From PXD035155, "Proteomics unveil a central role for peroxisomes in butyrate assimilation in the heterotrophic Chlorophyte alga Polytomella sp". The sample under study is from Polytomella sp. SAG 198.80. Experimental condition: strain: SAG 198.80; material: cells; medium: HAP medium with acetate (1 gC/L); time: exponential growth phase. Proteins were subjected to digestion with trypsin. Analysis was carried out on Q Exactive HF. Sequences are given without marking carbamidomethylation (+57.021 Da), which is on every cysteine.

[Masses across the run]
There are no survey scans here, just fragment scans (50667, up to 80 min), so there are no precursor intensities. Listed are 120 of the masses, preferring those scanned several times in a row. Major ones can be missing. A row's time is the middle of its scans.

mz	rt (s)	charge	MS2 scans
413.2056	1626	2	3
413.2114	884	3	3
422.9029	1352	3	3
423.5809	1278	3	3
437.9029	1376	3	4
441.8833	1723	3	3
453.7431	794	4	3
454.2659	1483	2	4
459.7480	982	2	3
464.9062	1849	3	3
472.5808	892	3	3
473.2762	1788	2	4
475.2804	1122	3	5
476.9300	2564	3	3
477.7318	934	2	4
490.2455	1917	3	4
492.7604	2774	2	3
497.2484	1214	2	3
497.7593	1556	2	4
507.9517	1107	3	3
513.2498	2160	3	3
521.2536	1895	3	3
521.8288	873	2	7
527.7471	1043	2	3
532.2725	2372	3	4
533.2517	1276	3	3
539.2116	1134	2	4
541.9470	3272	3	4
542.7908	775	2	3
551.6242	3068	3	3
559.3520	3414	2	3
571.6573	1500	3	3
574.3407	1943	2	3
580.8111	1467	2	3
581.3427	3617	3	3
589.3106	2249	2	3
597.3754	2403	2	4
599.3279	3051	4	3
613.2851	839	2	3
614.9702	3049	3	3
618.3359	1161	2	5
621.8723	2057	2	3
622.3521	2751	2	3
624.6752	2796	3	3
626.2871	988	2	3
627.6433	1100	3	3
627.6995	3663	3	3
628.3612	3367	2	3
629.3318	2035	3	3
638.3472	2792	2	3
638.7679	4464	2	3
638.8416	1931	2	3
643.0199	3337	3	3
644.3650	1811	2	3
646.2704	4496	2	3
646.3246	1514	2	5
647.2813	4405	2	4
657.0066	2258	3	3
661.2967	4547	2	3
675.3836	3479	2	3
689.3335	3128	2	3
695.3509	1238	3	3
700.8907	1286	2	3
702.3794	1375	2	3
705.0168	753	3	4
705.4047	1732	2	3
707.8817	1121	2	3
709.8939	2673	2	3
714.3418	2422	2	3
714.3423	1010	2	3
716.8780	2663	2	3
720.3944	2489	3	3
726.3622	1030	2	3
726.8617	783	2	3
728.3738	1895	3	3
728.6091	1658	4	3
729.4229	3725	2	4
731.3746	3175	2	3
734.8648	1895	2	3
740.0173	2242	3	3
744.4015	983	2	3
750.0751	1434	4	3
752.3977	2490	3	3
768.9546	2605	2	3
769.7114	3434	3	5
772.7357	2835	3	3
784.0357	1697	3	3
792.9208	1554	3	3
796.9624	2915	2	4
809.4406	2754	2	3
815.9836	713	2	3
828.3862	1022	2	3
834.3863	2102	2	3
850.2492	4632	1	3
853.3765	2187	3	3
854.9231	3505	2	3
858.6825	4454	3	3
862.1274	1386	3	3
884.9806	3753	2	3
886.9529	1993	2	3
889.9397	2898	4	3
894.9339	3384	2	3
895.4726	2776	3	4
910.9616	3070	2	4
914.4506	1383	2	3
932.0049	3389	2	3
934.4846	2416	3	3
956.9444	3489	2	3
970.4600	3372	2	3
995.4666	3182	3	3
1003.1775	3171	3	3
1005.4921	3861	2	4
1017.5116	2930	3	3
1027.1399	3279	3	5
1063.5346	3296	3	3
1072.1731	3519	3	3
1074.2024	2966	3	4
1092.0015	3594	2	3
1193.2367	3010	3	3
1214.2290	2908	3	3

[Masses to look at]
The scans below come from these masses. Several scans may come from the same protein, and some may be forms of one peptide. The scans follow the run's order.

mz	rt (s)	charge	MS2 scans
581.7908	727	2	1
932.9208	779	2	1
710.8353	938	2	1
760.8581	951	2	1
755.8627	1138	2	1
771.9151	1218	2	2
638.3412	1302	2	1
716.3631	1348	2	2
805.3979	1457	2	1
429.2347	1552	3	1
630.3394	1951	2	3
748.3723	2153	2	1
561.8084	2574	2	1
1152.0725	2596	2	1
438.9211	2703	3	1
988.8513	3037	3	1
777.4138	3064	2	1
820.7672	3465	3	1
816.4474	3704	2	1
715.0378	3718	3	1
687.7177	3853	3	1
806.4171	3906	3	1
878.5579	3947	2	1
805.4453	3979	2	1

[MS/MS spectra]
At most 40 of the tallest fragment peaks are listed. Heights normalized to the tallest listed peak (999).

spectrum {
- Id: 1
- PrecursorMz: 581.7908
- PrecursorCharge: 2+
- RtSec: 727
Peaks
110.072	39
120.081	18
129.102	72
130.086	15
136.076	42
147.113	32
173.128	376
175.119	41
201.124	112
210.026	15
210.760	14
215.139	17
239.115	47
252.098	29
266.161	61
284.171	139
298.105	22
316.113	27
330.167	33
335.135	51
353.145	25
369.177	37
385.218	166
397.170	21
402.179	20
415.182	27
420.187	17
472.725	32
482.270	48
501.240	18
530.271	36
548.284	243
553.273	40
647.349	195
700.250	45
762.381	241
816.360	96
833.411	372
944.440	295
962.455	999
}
Annotation: 175.12 = y1, 762.38 = y6, 833.41 = y7, 962.46 = y8, 201.12 = b2, 330.17 = b3, 944.44 = y8-H2O, 472.73 = y8-H2O 2+, 173.13 = a2, 402.18 = internal-AAQM
Candidates:
1. TVEAAAQMWR [0.45]
2. none of these [0.55]
Protein: Major facilitator superfamily (MFS) profile domain-containing protein (PPAR00522_LOCUS17449, A0A7S0YN39, Polytomella parva), if the peptide is right

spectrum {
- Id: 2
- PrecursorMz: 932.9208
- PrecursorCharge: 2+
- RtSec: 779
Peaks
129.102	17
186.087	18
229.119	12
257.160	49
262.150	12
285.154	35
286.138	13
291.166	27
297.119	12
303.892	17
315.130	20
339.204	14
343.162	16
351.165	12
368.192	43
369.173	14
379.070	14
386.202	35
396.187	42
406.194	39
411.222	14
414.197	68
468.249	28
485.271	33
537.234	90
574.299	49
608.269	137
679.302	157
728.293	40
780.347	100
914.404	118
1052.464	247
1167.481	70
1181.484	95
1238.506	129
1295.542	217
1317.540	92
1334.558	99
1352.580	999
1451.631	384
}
Annotation: 291.17 = y3, 406.19 = y4, 537.23 = y5, 608.27 = y6, 679.30 = y7, 780.35 = y8, 1052.46 = y11, 1295.54 = y14, 1352.58 = y15, 1451.63 = y16, 186.09 = b3, 285.15 = b4, 414.20 = b5, 129.10 = y1-H2O, 1334.56 = y15-H2O, 396.19 = b5-H2O, 257.16 = a4, 386.20 = a5, 229.12 = internal-VE, 286.14 = internal-GVE, 343.16 = internal-EVGG
Candidates:
1. GAGVEVGGGEGNTTAAMDGSK [0.99]
Protein: Uncharacterized protein (PPAR00522_LOCUS9930, A0A7S0V052, Polytomella parva)

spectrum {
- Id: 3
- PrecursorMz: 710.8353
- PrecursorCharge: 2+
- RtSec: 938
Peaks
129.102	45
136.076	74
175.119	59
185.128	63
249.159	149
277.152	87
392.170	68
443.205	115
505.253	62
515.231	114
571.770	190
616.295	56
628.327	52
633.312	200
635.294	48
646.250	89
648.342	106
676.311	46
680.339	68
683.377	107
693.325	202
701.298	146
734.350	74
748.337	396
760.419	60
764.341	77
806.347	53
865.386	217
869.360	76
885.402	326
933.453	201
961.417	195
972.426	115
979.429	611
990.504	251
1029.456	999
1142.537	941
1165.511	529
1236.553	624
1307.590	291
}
Annotation: 635.29 = y5, 764.34 = y6, 865.39 = y7, 979.43 = y8, 1165.51 = y9, 1236.55 = y10, 1307.59 = y11, 185.13 = b2, 961.42 = y8-H2O, 443.21 = internal-AAWN
Candidates:
1. IAAWNTERETTE [0.99]
Protein: Uncharacterized protein (PPAR00522_LOCUS17165, A0A7S0VAH6, Polytomella parva)

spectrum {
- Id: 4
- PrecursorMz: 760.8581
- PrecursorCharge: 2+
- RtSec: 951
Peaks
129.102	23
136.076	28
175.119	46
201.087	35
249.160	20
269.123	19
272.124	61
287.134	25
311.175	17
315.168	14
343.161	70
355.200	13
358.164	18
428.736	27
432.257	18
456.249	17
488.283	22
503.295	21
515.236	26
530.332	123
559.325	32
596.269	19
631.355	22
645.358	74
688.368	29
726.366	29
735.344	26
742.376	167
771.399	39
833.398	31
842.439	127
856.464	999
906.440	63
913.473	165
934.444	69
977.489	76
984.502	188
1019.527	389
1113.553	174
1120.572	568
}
Annotation: 175.12 = y1, 488.28 = y4, 559.33 = y5, 688.37 = y6, 906.44 = y8, 201.09 = b2, 272.12 = b3, 343.16 = b4, 287.13 = y2-NH3, 771.40 = y7-CH4SO, 842.44 = y8-CH4SO, 913.47 = y9-CH4SO, 1113.55 = y11-CH4SO, 596.27 = b7-H2O, 315.17 = a4
Candidates:
1. AEAAEAAAM[Oxidation]EAAIER at M+1 [0.90]
Protein: Cytokinin riboside 5'-monophosphate phosphoribohydrolase (PPAR00522_LOCUS1084, A0A7S0Y9S3, Polytomella parva)

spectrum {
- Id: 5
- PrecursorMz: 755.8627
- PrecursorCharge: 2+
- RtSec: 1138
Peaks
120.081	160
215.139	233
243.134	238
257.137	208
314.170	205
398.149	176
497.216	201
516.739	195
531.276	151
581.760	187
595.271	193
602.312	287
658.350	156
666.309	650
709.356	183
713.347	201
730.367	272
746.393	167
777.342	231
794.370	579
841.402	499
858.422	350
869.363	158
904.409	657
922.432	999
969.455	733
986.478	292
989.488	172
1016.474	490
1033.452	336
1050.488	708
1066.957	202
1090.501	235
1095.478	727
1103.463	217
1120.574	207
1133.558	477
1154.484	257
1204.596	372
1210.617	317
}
Annotation: 595.27 = y5, 666.31 = y6, 794.37 = y7, 922.43 = y8, 1050.49 = y9, 243.13 = b2, 314.17 = b3, 531.28 = y5-CH4SO, 602.31 = y6-CH4SO, 730.37 = y7-CH4SO, 777.34 = y7-NH3, 904.41 = y8-H2O, 1033.45 = y9-NH3, 516.74 = y9-H2O 2+, 1133.56 = y10-CH4SO, 1204.60 = y11-CH4SO, 215.14 = a2, 120.08 = Imm-F
Candidates:
1. ELAFQQQAM[Oxidation]EATK [0.99]
Protein: rRNA-processing protein EBP2 (PPAR00522_LOCUS14087, A0A7S0VCB2, Polytomella parva)

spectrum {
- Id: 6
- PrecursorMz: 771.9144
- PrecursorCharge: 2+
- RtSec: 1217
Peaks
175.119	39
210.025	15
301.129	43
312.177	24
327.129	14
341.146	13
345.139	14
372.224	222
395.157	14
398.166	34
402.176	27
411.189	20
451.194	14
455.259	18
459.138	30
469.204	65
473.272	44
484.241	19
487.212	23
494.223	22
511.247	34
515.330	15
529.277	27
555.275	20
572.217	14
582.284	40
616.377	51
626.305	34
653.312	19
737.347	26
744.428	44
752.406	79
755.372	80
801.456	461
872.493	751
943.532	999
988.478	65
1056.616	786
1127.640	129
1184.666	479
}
Annotation: 175.12 = y1, 515.33 = y5, 616.38 = y6, 744.43 = y7, 801.46 = y8, 872.49 = y9, 943.53 = y10, 1056.62 = y11, 1127.64 = y12, 1184.67 = y13, 487.21 = b6, 341.15 = b4-H2O, 398.17 = b5-H2O, 469.20 = b6-H2O, 582.28 = b7-H2O, 345.14 = internal-ASEG
Candidates:
1. AASEGALAAGQTVGAIR [0.99]
Protein: Cytokinin riboside 5'-monophosphate phosphoribohydrolase (PPAR00522_LOCUS1084, A0A7S0Y9S3, Polytomella parva)

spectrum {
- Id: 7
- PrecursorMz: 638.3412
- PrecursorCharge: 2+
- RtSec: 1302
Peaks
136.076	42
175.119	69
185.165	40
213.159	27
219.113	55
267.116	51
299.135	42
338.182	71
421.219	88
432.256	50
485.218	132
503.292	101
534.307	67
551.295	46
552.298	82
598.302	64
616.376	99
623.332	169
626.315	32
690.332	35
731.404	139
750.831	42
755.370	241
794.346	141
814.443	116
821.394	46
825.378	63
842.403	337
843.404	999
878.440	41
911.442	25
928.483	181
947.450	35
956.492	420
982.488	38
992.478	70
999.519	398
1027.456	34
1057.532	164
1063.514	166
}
Annotation: 175.12 = y1, 432.26 = y4, 503.29 = y5, 616.38 = y6, 731.40 = y7, 878.44 = y8, 992.48 = y9, 1063.51 = y10, 213.16 = b2, 814.44 = y8-CH4SO, 928.48 = y9-CH4SO, 999.52 = y10-CH4SO, 755.37 = b7-H2O, 185.17 = a2
Candidates:
1. LVANM[Oxidation]DLASIGR [0.99]
Protein: Uncharacterized protein (PPAR00522_LOCUS9930, A0A7S0V052, Polytomella parva)

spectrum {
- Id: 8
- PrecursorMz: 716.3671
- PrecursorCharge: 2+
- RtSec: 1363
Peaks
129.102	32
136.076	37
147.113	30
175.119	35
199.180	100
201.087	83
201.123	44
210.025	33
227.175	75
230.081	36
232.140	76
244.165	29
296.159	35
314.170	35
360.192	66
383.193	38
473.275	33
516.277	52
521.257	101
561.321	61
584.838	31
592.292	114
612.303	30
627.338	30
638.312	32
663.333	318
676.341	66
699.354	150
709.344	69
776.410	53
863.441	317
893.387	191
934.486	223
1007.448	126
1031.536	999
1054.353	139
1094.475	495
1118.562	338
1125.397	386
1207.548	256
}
Annotation: 147.11 = y1, 521.26 = y5, 592.29 = y6, 663.33 = y7, 776.41 = y8, 863.44 = y9, 934.49 = y10, 1031.54 = y11, 516.28 = y11 2+, 1118.56 = y12, 201.09 = b2, 314.17 = b3, 129.10 = y1-H2O, 296.16 = b3-H2O, 383.19 = b4-H2O, 638.31 = b7-H2O, 201.12 = internal-LS
Candidates:
1. EALSPASIAASEASK [0.99]
Protein: Uncharacterized protein (PPAR00522_LOCUS9930, A0A7S0V052, Polytomella parva)

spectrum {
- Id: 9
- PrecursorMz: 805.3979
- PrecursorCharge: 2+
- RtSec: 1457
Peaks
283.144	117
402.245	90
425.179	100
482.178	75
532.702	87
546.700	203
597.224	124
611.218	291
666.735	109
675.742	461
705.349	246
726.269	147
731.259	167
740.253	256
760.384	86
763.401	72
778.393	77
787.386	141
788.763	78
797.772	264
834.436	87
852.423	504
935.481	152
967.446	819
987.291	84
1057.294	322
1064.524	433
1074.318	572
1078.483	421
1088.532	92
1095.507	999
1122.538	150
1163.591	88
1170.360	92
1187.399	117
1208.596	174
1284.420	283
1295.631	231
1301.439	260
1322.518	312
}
Annotation: 402.25 = y3, 705.35 = y6, 852.42 = y7, 967.45 = y8, 1095.51 = y9, 1208.60 = y10, 1295.63 = y11, 1078.48 = y9-NH3
Candidates:
1. LSGGSIQDFSTDVQR [0.99]
Protein: SET domain-containing protein (PPAR00522_LOCUS16340, A0A7S0YJP3, Polytomella parva)

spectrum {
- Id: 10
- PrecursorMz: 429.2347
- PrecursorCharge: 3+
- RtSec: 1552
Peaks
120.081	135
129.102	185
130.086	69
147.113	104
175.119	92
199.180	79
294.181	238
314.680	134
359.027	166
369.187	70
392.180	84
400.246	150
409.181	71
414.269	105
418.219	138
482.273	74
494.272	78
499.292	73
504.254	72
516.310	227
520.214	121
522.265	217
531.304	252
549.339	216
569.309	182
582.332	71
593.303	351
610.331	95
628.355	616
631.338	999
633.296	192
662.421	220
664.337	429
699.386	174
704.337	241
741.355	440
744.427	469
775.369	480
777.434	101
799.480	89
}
Annotation: 147.11 = y1, 294.18 = y2, 549.34 = y5, 662.42 = y6, 799.48 = y7, 400.25 = y7 2+, 369.19 = b7 2+, 129.10 = y1-H2O, 130.09 = y1-NH3, 120.08 = Imm-F
Candidates:
1. SQAAEHLAAIFK [0.90]
Protein: Uncharacterized protein (PPAR00522_LOCUS9930, A0A7S0V052, Polytomella parva)

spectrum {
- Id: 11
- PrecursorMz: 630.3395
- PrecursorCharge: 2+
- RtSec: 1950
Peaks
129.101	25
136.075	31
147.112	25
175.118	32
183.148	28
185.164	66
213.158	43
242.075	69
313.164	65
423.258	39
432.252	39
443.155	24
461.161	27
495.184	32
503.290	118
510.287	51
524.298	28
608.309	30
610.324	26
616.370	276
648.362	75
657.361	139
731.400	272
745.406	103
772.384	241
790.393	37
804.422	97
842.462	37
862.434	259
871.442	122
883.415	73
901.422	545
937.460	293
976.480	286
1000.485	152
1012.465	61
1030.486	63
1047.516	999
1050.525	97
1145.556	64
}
Compared with scan 7, this peptide measures about 16.00 Da lighter. Shared peaks include scan 7's b2, y1, y4, y5, y6 and y7. Moved by the same mass: scan 7's y8 to 862.43, y9 to 976.48, y10 to 1047.52.
Annotation: 175.12 = y1, 432.25 = y4, 503.29 = y5, 616.37 = y6, 731.40 = y7, 862.43 = y8, 976.48 = y9, 1047.52 = y10, 213.16 = b2, 1030.49 = y10-NH3, 185.16 = a2
Candidates:
1. LVANMDLASIGR [0.99]
Protein: Uncharacterized protein (PPAR00522_LOCUS9930, A0A7S0V052, Polytomella parva)

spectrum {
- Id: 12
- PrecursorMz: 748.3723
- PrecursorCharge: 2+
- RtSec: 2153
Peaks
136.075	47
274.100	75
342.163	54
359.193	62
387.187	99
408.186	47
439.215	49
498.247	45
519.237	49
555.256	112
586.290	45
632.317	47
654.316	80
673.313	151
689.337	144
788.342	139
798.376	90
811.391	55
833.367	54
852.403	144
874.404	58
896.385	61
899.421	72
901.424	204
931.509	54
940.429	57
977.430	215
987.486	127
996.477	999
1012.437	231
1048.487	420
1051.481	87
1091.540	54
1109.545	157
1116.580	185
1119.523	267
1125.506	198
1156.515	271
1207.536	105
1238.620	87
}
Annotation: 408.19 = y3, 555.26 = y4, 654.32 = y5, 798.38 = y7, 899.42 = y8, 996.48 = y9, 1109.55 = y10, 274.10 = b3, 387.19 = b4, 1091.54 = y10-H2O
Candidates:
1. GTDLLPTGSVFTCK [0.99]
Protein: Cytokinin riboside 5'-monophosphate phosphoribohydrolase (PPAR00522_LOCUS1084, A0A7S0Y9S3, Polytomella parva)
Apparently also in the isolation window: SSNSAFLDSFYEK/2 at m/z 747.84, with 439.22 = y3, 673.31 = y5, 788.34 = y6, 901.42 = y7, 1048.49 = y8, 1119.52 = y9

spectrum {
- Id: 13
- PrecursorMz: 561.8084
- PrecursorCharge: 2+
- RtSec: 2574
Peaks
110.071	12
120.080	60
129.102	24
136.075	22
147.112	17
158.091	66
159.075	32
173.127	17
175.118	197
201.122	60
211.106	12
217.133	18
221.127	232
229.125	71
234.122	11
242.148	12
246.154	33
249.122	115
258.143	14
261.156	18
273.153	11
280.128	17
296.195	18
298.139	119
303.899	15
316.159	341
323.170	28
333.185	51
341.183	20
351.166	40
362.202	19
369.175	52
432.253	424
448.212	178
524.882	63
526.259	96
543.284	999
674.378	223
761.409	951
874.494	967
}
Annotation: 175.12 = y1, 448.21 = y4, 674.38 = y6, 761.41 = y7, 874.49 = y8, 249.12 = b2, 362.20 = b3, 158.09 = y1-NH3, 543.28 = y5-H2O, 221.13 = a2, 173.13 = internal-LS-CO, 201.12 = internal-LS, 258.14 = internal-LGS, 261.16 = internal-FL, 120.08 = Imm-F
Candidates:
1. TFLSLLGSER [0.98]
Protein: TOG domain-containing protein (PPAR00522_LOCUS19826, A0A7S0VRT2, Polytomella parva)

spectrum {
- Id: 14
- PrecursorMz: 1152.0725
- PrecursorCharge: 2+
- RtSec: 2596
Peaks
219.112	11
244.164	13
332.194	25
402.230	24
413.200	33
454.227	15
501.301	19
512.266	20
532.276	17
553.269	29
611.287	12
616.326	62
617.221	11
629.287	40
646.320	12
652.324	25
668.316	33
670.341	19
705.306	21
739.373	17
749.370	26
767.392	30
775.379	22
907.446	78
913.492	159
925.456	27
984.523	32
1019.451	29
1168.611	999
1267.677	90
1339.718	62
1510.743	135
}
Annotation: 244.16 = y2, 402.23 = y4, 501.30 = y5, 616.33 = y6, 913.49 = y9, 984.52 = y10, 1168.61 = y12, 1267.68 = y13, 219.11 = b2, 332.19 = b3, 532.28 = b5, 646.32 = b6, 629.29 = b6-NH3, 775.38 = b7-H2O, 1019.45 = b10-NH3, 413.20 = internal-PTVD, 454.23 = internal-PSAPT, 512.27 = internal-PTVDV
Candidates:
1. AFLAENFGDAVPSAPTVDVSAPK [0.99]
Protein: Uncharacterized protein (PPAR00522_LOCUS9930, A0A7S0V052, Polytomella parva)

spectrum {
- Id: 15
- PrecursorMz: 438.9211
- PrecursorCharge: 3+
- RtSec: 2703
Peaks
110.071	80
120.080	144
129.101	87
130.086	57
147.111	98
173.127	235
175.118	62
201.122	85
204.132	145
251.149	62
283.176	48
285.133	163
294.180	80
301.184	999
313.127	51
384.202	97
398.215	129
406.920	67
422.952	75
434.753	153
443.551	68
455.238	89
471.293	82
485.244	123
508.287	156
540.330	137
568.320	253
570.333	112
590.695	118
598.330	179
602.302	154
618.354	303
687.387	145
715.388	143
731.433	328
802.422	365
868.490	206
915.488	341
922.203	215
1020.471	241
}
Annotation: 147.11 = y1, 204.13 = y2, 301.18 = y3, 471.29 = y5, 618.35 = y6, 731.43 = y7, 868.49 = y8, 434.75 = y8 2+, 508.29 = y9 2+, 201.12 = b2, 129.10 = y1-H2O, 130.09 = y1-NH3, 283.18 = y3-H2O, 173.13 = a2, 251.15 = internal-HL, 285.13 = internal-FH, 384.20 = internal-VFH, 398.22 = internal-FHL, 455.24 = internal-HLFG, 485.24 = internal-TVFH, 110.07 = Imm-H, 120.08 = Imm-F
Candidates:
1. VTVFHLFGLPGK [0.99]
Protein: RNA-dependent RNA polymerase (PPAR00522_LOCUS19458, A0A7S0VFF8, Polytomella parva)

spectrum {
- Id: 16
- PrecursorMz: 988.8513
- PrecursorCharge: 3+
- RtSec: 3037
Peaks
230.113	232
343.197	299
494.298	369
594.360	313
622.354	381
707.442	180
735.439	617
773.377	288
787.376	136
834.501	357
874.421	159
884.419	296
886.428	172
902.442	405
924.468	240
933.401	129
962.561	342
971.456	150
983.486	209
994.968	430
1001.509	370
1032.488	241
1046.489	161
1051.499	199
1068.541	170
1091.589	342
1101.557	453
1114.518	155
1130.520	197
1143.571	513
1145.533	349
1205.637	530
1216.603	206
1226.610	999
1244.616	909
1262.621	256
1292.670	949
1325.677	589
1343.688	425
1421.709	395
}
Annotation: 494.30 = y4, 622.35 = y5, 735.44 = y6, 834.50 = y7, 962.56 = y8, 1091.59 = y9, 1205.64 = y10, 1292.67 = y11, 1421.71 = y12, 230.11 = b3, 343.20 = b4, 773.38 = b8, 886.43 = b9, 1143.57 = b11, 1244.62 = b12, 1343.69 = b13, 1226.61 = b12-H2O, 1325.68 = b13-H2O
Candidates:
1. SAALVSDELKETVVTESNEQVLQYLAK [0.99]
Protein: Cytokinin riboside 5'-monophosphate phosphoribohydrolase (PPAR00522_LOCUS1084, A0A7S0Y9S3, Polytomella parva)

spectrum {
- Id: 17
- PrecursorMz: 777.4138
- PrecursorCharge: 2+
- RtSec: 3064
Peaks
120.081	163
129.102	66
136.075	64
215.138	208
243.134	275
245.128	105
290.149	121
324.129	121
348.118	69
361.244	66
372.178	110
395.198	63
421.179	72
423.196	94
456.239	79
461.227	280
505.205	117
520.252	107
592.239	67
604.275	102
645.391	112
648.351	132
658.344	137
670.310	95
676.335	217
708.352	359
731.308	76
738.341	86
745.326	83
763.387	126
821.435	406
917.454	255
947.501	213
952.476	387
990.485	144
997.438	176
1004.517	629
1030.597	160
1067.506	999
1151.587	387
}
Annotation: 361.24 = y3, 648.35 = y6, 763.39 = y7, 947.50 = y9, 1004.52 = y10, 1151.59 = y11, 290.15 = b3, 129.10 = y1-H2O, 120.08 = Imm-F
Candidates:
1. AAFLFGALDETGTLK [0.99]
Protein: RNA-dependent RNA polymerase (PPAR00522_LOCUS19458, A0A7S0VFF8, Polytomella parva)

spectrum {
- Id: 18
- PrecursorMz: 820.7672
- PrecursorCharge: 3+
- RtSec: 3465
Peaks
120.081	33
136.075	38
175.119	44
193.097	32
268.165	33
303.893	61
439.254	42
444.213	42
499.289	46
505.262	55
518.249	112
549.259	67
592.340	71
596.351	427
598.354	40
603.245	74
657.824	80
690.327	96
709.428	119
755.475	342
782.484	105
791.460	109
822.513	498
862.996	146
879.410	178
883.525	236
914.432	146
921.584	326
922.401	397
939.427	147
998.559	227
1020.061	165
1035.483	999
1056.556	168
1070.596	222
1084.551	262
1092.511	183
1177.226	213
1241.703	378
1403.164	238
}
Annotation: 175.12 = y1, 755.48 = y7, 883.53 = y8, 998.56 = y9, 1241.70 = y12, 922.40 = b7, 1035.48 = b8, 518.25 = b8 2+, 268.17 = internal-PLG, 120.08 = Imm-F
Candidates:
1. RFDCETLLIATAADQPLGSLLR [0.90]
Protein: Uncharacterized protein (PPAR00522_LOCUS9930, A0A7S0V052, Polytomella parva)

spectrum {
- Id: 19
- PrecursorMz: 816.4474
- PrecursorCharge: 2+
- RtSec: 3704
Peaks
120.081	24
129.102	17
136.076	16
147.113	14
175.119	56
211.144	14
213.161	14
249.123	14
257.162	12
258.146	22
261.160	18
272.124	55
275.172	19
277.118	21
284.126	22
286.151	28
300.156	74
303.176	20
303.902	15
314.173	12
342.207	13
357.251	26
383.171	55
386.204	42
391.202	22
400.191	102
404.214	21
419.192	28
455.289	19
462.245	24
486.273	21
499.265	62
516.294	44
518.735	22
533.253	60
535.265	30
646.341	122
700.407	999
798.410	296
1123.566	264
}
Annotation: 147.11 = y1, 275.17 = y2, 404.21 = y3, 533.25 = y4, 646.34 = y5, 272.12 = b3, 419.19 = b4, 129.10 = y1-H2O, 257.16 = y2-H2O, 258.15 = y2-NH3, 386.20 = y3-H2O, 120.08 = Imm-F
Candidates:
1. AAEFLVIELLEEQK [0.90]
Protein: Uncharacterized protein (PPAR00522_LOCUS9930, A0A7S0V052, Polytomella parva)

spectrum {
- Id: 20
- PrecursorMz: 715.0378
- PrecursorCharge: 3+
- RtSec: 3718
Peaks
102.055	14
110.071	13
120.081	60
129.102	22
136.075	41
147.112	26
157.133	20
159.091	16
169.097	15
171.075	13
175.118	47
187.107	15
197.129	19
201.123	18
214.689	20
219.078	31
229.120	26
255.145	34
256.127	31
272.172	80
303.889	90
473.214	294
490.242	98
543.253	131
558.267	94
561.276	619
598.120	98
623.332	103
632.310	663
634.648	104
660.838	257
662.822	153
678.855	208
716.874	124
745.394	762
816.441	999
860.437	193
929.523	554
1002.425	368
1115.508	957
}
Annotation: 175.12 = y1, 272.17 = y2, 490.24 = y3, 561.28 = y4, 632.31 = y5, 745.39 = y6, 816.44 = y7, 929.52 = y8, 187.11 = b2, 1002.43 = b11, 1115.51 = b12, 255.15 = y2-NH3, 473.21 = y3-NH3, 169.10 = b2-H2O, 256.13 = b3-H2O, 102.06 = Imm-E, 159.09 = Imm-W
Candidates:
1. VSSPEGSSAEALVLALAAW[Dioxidation]PR [0.90]
Protein: Uncharacterized protein (PPAR00522_LOCUS9930, A0A7S0V052, Polytomella parva)

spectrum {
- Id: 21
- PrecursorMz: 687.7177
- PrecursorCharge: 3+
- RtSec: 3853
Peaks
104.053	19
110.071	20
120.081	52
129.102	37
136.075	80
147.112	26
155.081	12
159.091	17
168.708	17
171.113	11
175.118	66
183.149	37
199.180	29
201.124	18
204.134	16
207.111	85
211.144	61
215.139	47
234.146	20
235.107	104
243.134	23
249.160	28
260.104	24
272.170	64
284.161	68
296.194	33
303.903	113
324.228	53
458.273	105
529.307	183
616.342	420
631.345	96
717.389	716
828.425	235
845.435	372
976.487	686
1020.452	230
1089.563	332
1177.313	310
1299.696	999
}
Annotation: 175.12 = y1, 272.17 = y2, 458.27 = y4, 529.31 = y5, 616.34 = y6, 717.39 = y7, 845.44 = y8, 976.49 = y9, 1089.56 = y10, 1299.70 = y12, 235.11 = b2, 828.43 = y8-NH3, 631.35 = b6-H2O, 207.11 = a2, 183.15 = internal-LP-CO, 201.12 = internal-SI, 211.14 = internal-LP, 215.14 = internal-LT, 260.10 = internal-MQ, 284.16 = internal-SVP, 324.23 = internal-ILP, 104.05 = Imm-M, 136.08 = Imm-Y
Candidates:
1. AYLTSILPLLMQTSASVPR [0.99]
Protein: Uncharacterized protein (PPAR00522_LOCUS9930, A0A7S0V052, Polytomella parva)

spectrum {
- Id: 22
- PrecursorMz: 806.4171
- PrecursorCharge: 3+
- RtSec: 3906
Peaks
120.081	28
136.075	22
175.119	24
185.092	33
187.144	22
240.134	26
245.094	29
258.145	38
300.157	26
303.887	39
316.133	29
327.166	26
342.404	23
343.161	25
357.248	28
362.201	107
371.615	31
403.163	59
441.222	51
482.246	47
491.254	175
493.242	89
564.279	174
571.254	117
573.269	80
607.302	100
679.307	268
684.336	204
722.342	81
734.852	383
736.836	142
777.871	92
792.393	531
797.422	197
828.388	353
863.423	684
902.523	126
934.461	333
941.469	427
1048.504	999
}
Annotation: 362.20 = y3, 493.24 = y4, 564.28 = y5, 679.31 = y6, 792.39 = y7, 863.42 = y8, 934.46 = y9, 1048.50 = y10, 258.15 = b3, 573.27 = b6, 828.39 = b9, 941.47 = b10, 240.13 = b3-H2O, 185.09 = internal-SP, 245.09 = internal-PM[Oxidation], 316.13 = internal-PM[Oxidation]A, 327.17 = internal-ASPA, 403.16 = internal-PM[Oxidation]AS, 571.25 = internal-PM[Oxidation]ASPA
Candidates:
1. SGLPM[Oxidation]ASPALLTTLNAALDAMSQK [0.99]
Protein: Uncharacterized protein (PPAR00522_LOCUS9930, A0A7S0V052, Polytomella parva)

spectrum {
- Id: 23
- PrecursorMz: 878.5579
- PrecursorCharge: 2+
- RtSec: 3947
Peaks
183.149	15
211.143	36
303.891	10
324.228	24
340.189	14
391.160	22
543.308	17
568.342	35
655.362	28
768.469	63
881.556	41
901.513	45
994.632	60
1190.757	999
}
Annotation: 768.47 = y7, 881.56 = y8, 994.63 = y9, 1190.76 = y11, 340.19 = b3, 183.15 = internal-PL-CO, 211.14 = internal-PL, 324.23 = internal-PLL
Candidates:
1. IEPLLPVLLGPLVINR [0.90]
Protein: TOG domain-containing protein (PPAR00522_LOCUS19826, A0A7S0VRT2, Polytomella parva)

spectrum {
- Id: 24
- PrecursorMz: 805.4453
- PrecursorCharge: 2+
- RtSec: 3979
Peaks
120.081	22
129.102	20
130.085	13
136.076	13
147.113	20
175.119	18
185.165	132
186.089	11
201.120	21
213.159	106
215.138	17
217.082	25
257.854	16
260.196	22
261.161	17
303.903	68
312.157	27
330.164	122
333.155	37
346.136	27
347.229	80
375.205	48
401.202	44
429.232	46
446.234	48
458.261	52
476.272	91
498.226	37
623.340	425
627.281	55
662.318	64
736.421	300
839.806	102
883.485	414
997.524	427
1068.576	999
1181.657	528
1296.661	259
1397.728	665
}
Annotation: 147.11 = y1, 260.20 = y2, 347.23 = y3, 476.27 = y4, 623.34 = y5, 736.42 = y6, 883.49 = y7, 997.52 = y8, 1068.58 = y9, 1181.66 = y10, 1296.66 = y11, 1397.73 = y12, 213.16 = b2, 429.23 = b4, 129.10 = y1-H2O, 130.09 = y1-NH3, 458.26 = y4-H2O, 185.17 = a2, 186.09 = internal-AN, 215.14 = internal-LT, 217.08 = internal-TD, 261.16 = internal-FI, 312.16 = internal-LTD-H2O, 330.16 = internal-LTD, 333.16 = internal-ANF, 375.21 = internal-NFI, 401.20 = internal-TDLA, 120.08 = Imm-F
Candidates:
1. VLTDLANFIFESLK [0.99]
Protein: Uncharacterized protein (PPAR00522_LOCUS9930, A0A7S0V052, Polytomella parva)

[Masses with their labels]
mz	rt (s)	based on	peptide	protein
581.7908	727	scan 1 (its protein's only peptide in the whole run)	TVEAAAQMWR (only a guess)	Major facilitator superfamily (MFS) profile domain-containing protein (A0A7S0YN39), if the peptide is right (rests on one peptide)
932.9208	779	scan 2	GAGVEVGGGEGNTTAAMDGSK	Uncharacterized protein (A0A7S0V052)
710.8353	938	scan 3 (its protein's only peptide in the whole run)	IAAWNTERETTE	Uncharacterized protein (A0A7S0VAH6) (rests on one peptide)
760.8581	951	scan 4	AEAAEAAAM[Oxidation]EAAIER at M+1	Cytokinin riboside 5'-monophosphate phosphoribohydrolase (A0A7S0Y9S3)
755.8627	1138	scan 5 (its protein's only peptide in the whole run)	ELAFQQQAM[Oxidation]EATK	rRNA-processing protein EBP2 (A0A7S0VCB2) (rests on one peptide)
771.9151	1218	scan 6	AASEGALAAGQTVGAIR	Cytokinin riboside 5'-monophosphate phosphoribohydrolase (A0A7S0Y9S3)
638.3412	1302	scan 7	LVANM[Oxidation]DLASIGR	Uncharacterized protein (A0A7S0V052)
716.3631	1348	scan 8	EALSPASIAASEASK	Uncharacterized protein (A0A7S0V052)
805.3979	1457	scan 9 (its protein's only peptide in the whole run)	LSGGSIQDFSTDVQR	SET domain-containing protein (A0A7S0YJP3) (rests on one peptide)
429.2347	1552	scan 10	SQAAEHLAAIFK	Uncharacterized protein (A0A7S0V052)
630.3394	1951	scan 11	LVANMDLASIGR	Uncharacterized protein (A0A7S0V052)
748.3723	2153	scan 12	GTDLLPTGSVFTCK	Cytokinin riboside 5'-monophosphate phosphoribohydrolase (A0A7S0Y9S3)
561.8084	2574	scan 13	TFLSLLGSER	TOG domain-containing protein (A0A7S0VRT2)
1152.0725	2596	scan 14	AFLAENFGDAVPSAPTVDVSAPK	Uncharacterized protein (A0A7S0V052)
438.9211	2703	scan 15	VTVFHLFGLPGK	RNA-dependent RNA polymerase (A0A7S0VFF8)
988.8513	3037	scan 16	SAALVSDELKETVVTESNEQVLQYLAK	Cytokinin riboside 5'-monophosphate phosphoribohydrolase (A0A7S0Y9S3)
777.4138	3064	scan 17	AAFLFGALDETGTLK	RNA-dependent RNA polymerase (A0A7S0VFF8)
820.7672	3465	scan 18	RFDCETLLIATAADQPLGSLLR	Uncharacterized protein (A0A7S0V052)
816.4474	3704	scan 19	AAEFLVIELLEEQK	Uncharacterized protein (A0A7S0V052)
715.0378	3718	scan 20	VSSPEGSSAEALVLALAAW[Dioxidation]PR	Uncharacterized protein (A0A7S0V052)
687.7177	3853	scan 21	AYLTSILPLLMQTSASVPR	Uncharacterized protein (A0A7S0V052)
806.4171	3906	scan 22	SGLPM[Oxidation]ASPALLTTLNAALDAMSQK	Uncharacterized protein (A0A7S0V052)
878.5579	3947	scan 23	IEPLLPVLLGPLVINR	TOG domain-containing protein (A0A7S0VRT2)
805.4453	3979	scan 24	VLTDLANFIFESLK	Uncharacterized protein (A0A7S0V052)

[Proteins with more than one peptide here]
- Scans 2, 7, 8, 10, 11, 14, 18, 19, 20, 21, 22 and 24: 11 peptides of Uncharacterized protein (PPAR00522_LOCUS9930, A0A7S0V052, Polytomella parva). These scans cover residues 38-74, 169-192, 209-251, 314-334, 355-373, 635-646, 725-736, 968-982 and 990-1003 of its 1057 residues.
- Scans 4, 6, 12 and 16: 4 peptides of Cytokinin riboside 5'-monophosphate phosphoribohydrolase (PPAR00522_LOCUS1084, A0A7S0Y9S3, Polytomella parva). These scans cover residues 148-164, 179-192, 271-297 and 341-355 of its 361 residues.
- Scans 13 and 23: 2 peptides of TOG domain-containing protein (PPAR00522_LOCUS19826, A0A7S0VRT2, Polytomella parva). These scans cover residues 173-198 of its 548 residues.
- Scans 15 and 17: 2 peptides of RNA-dependent RNA polymerase (PPAR00522_LOCUS19458, A0A7S0VFF8, Polytomella parva). These scans cover residues 596-607 and 776-790 of its 868 residues.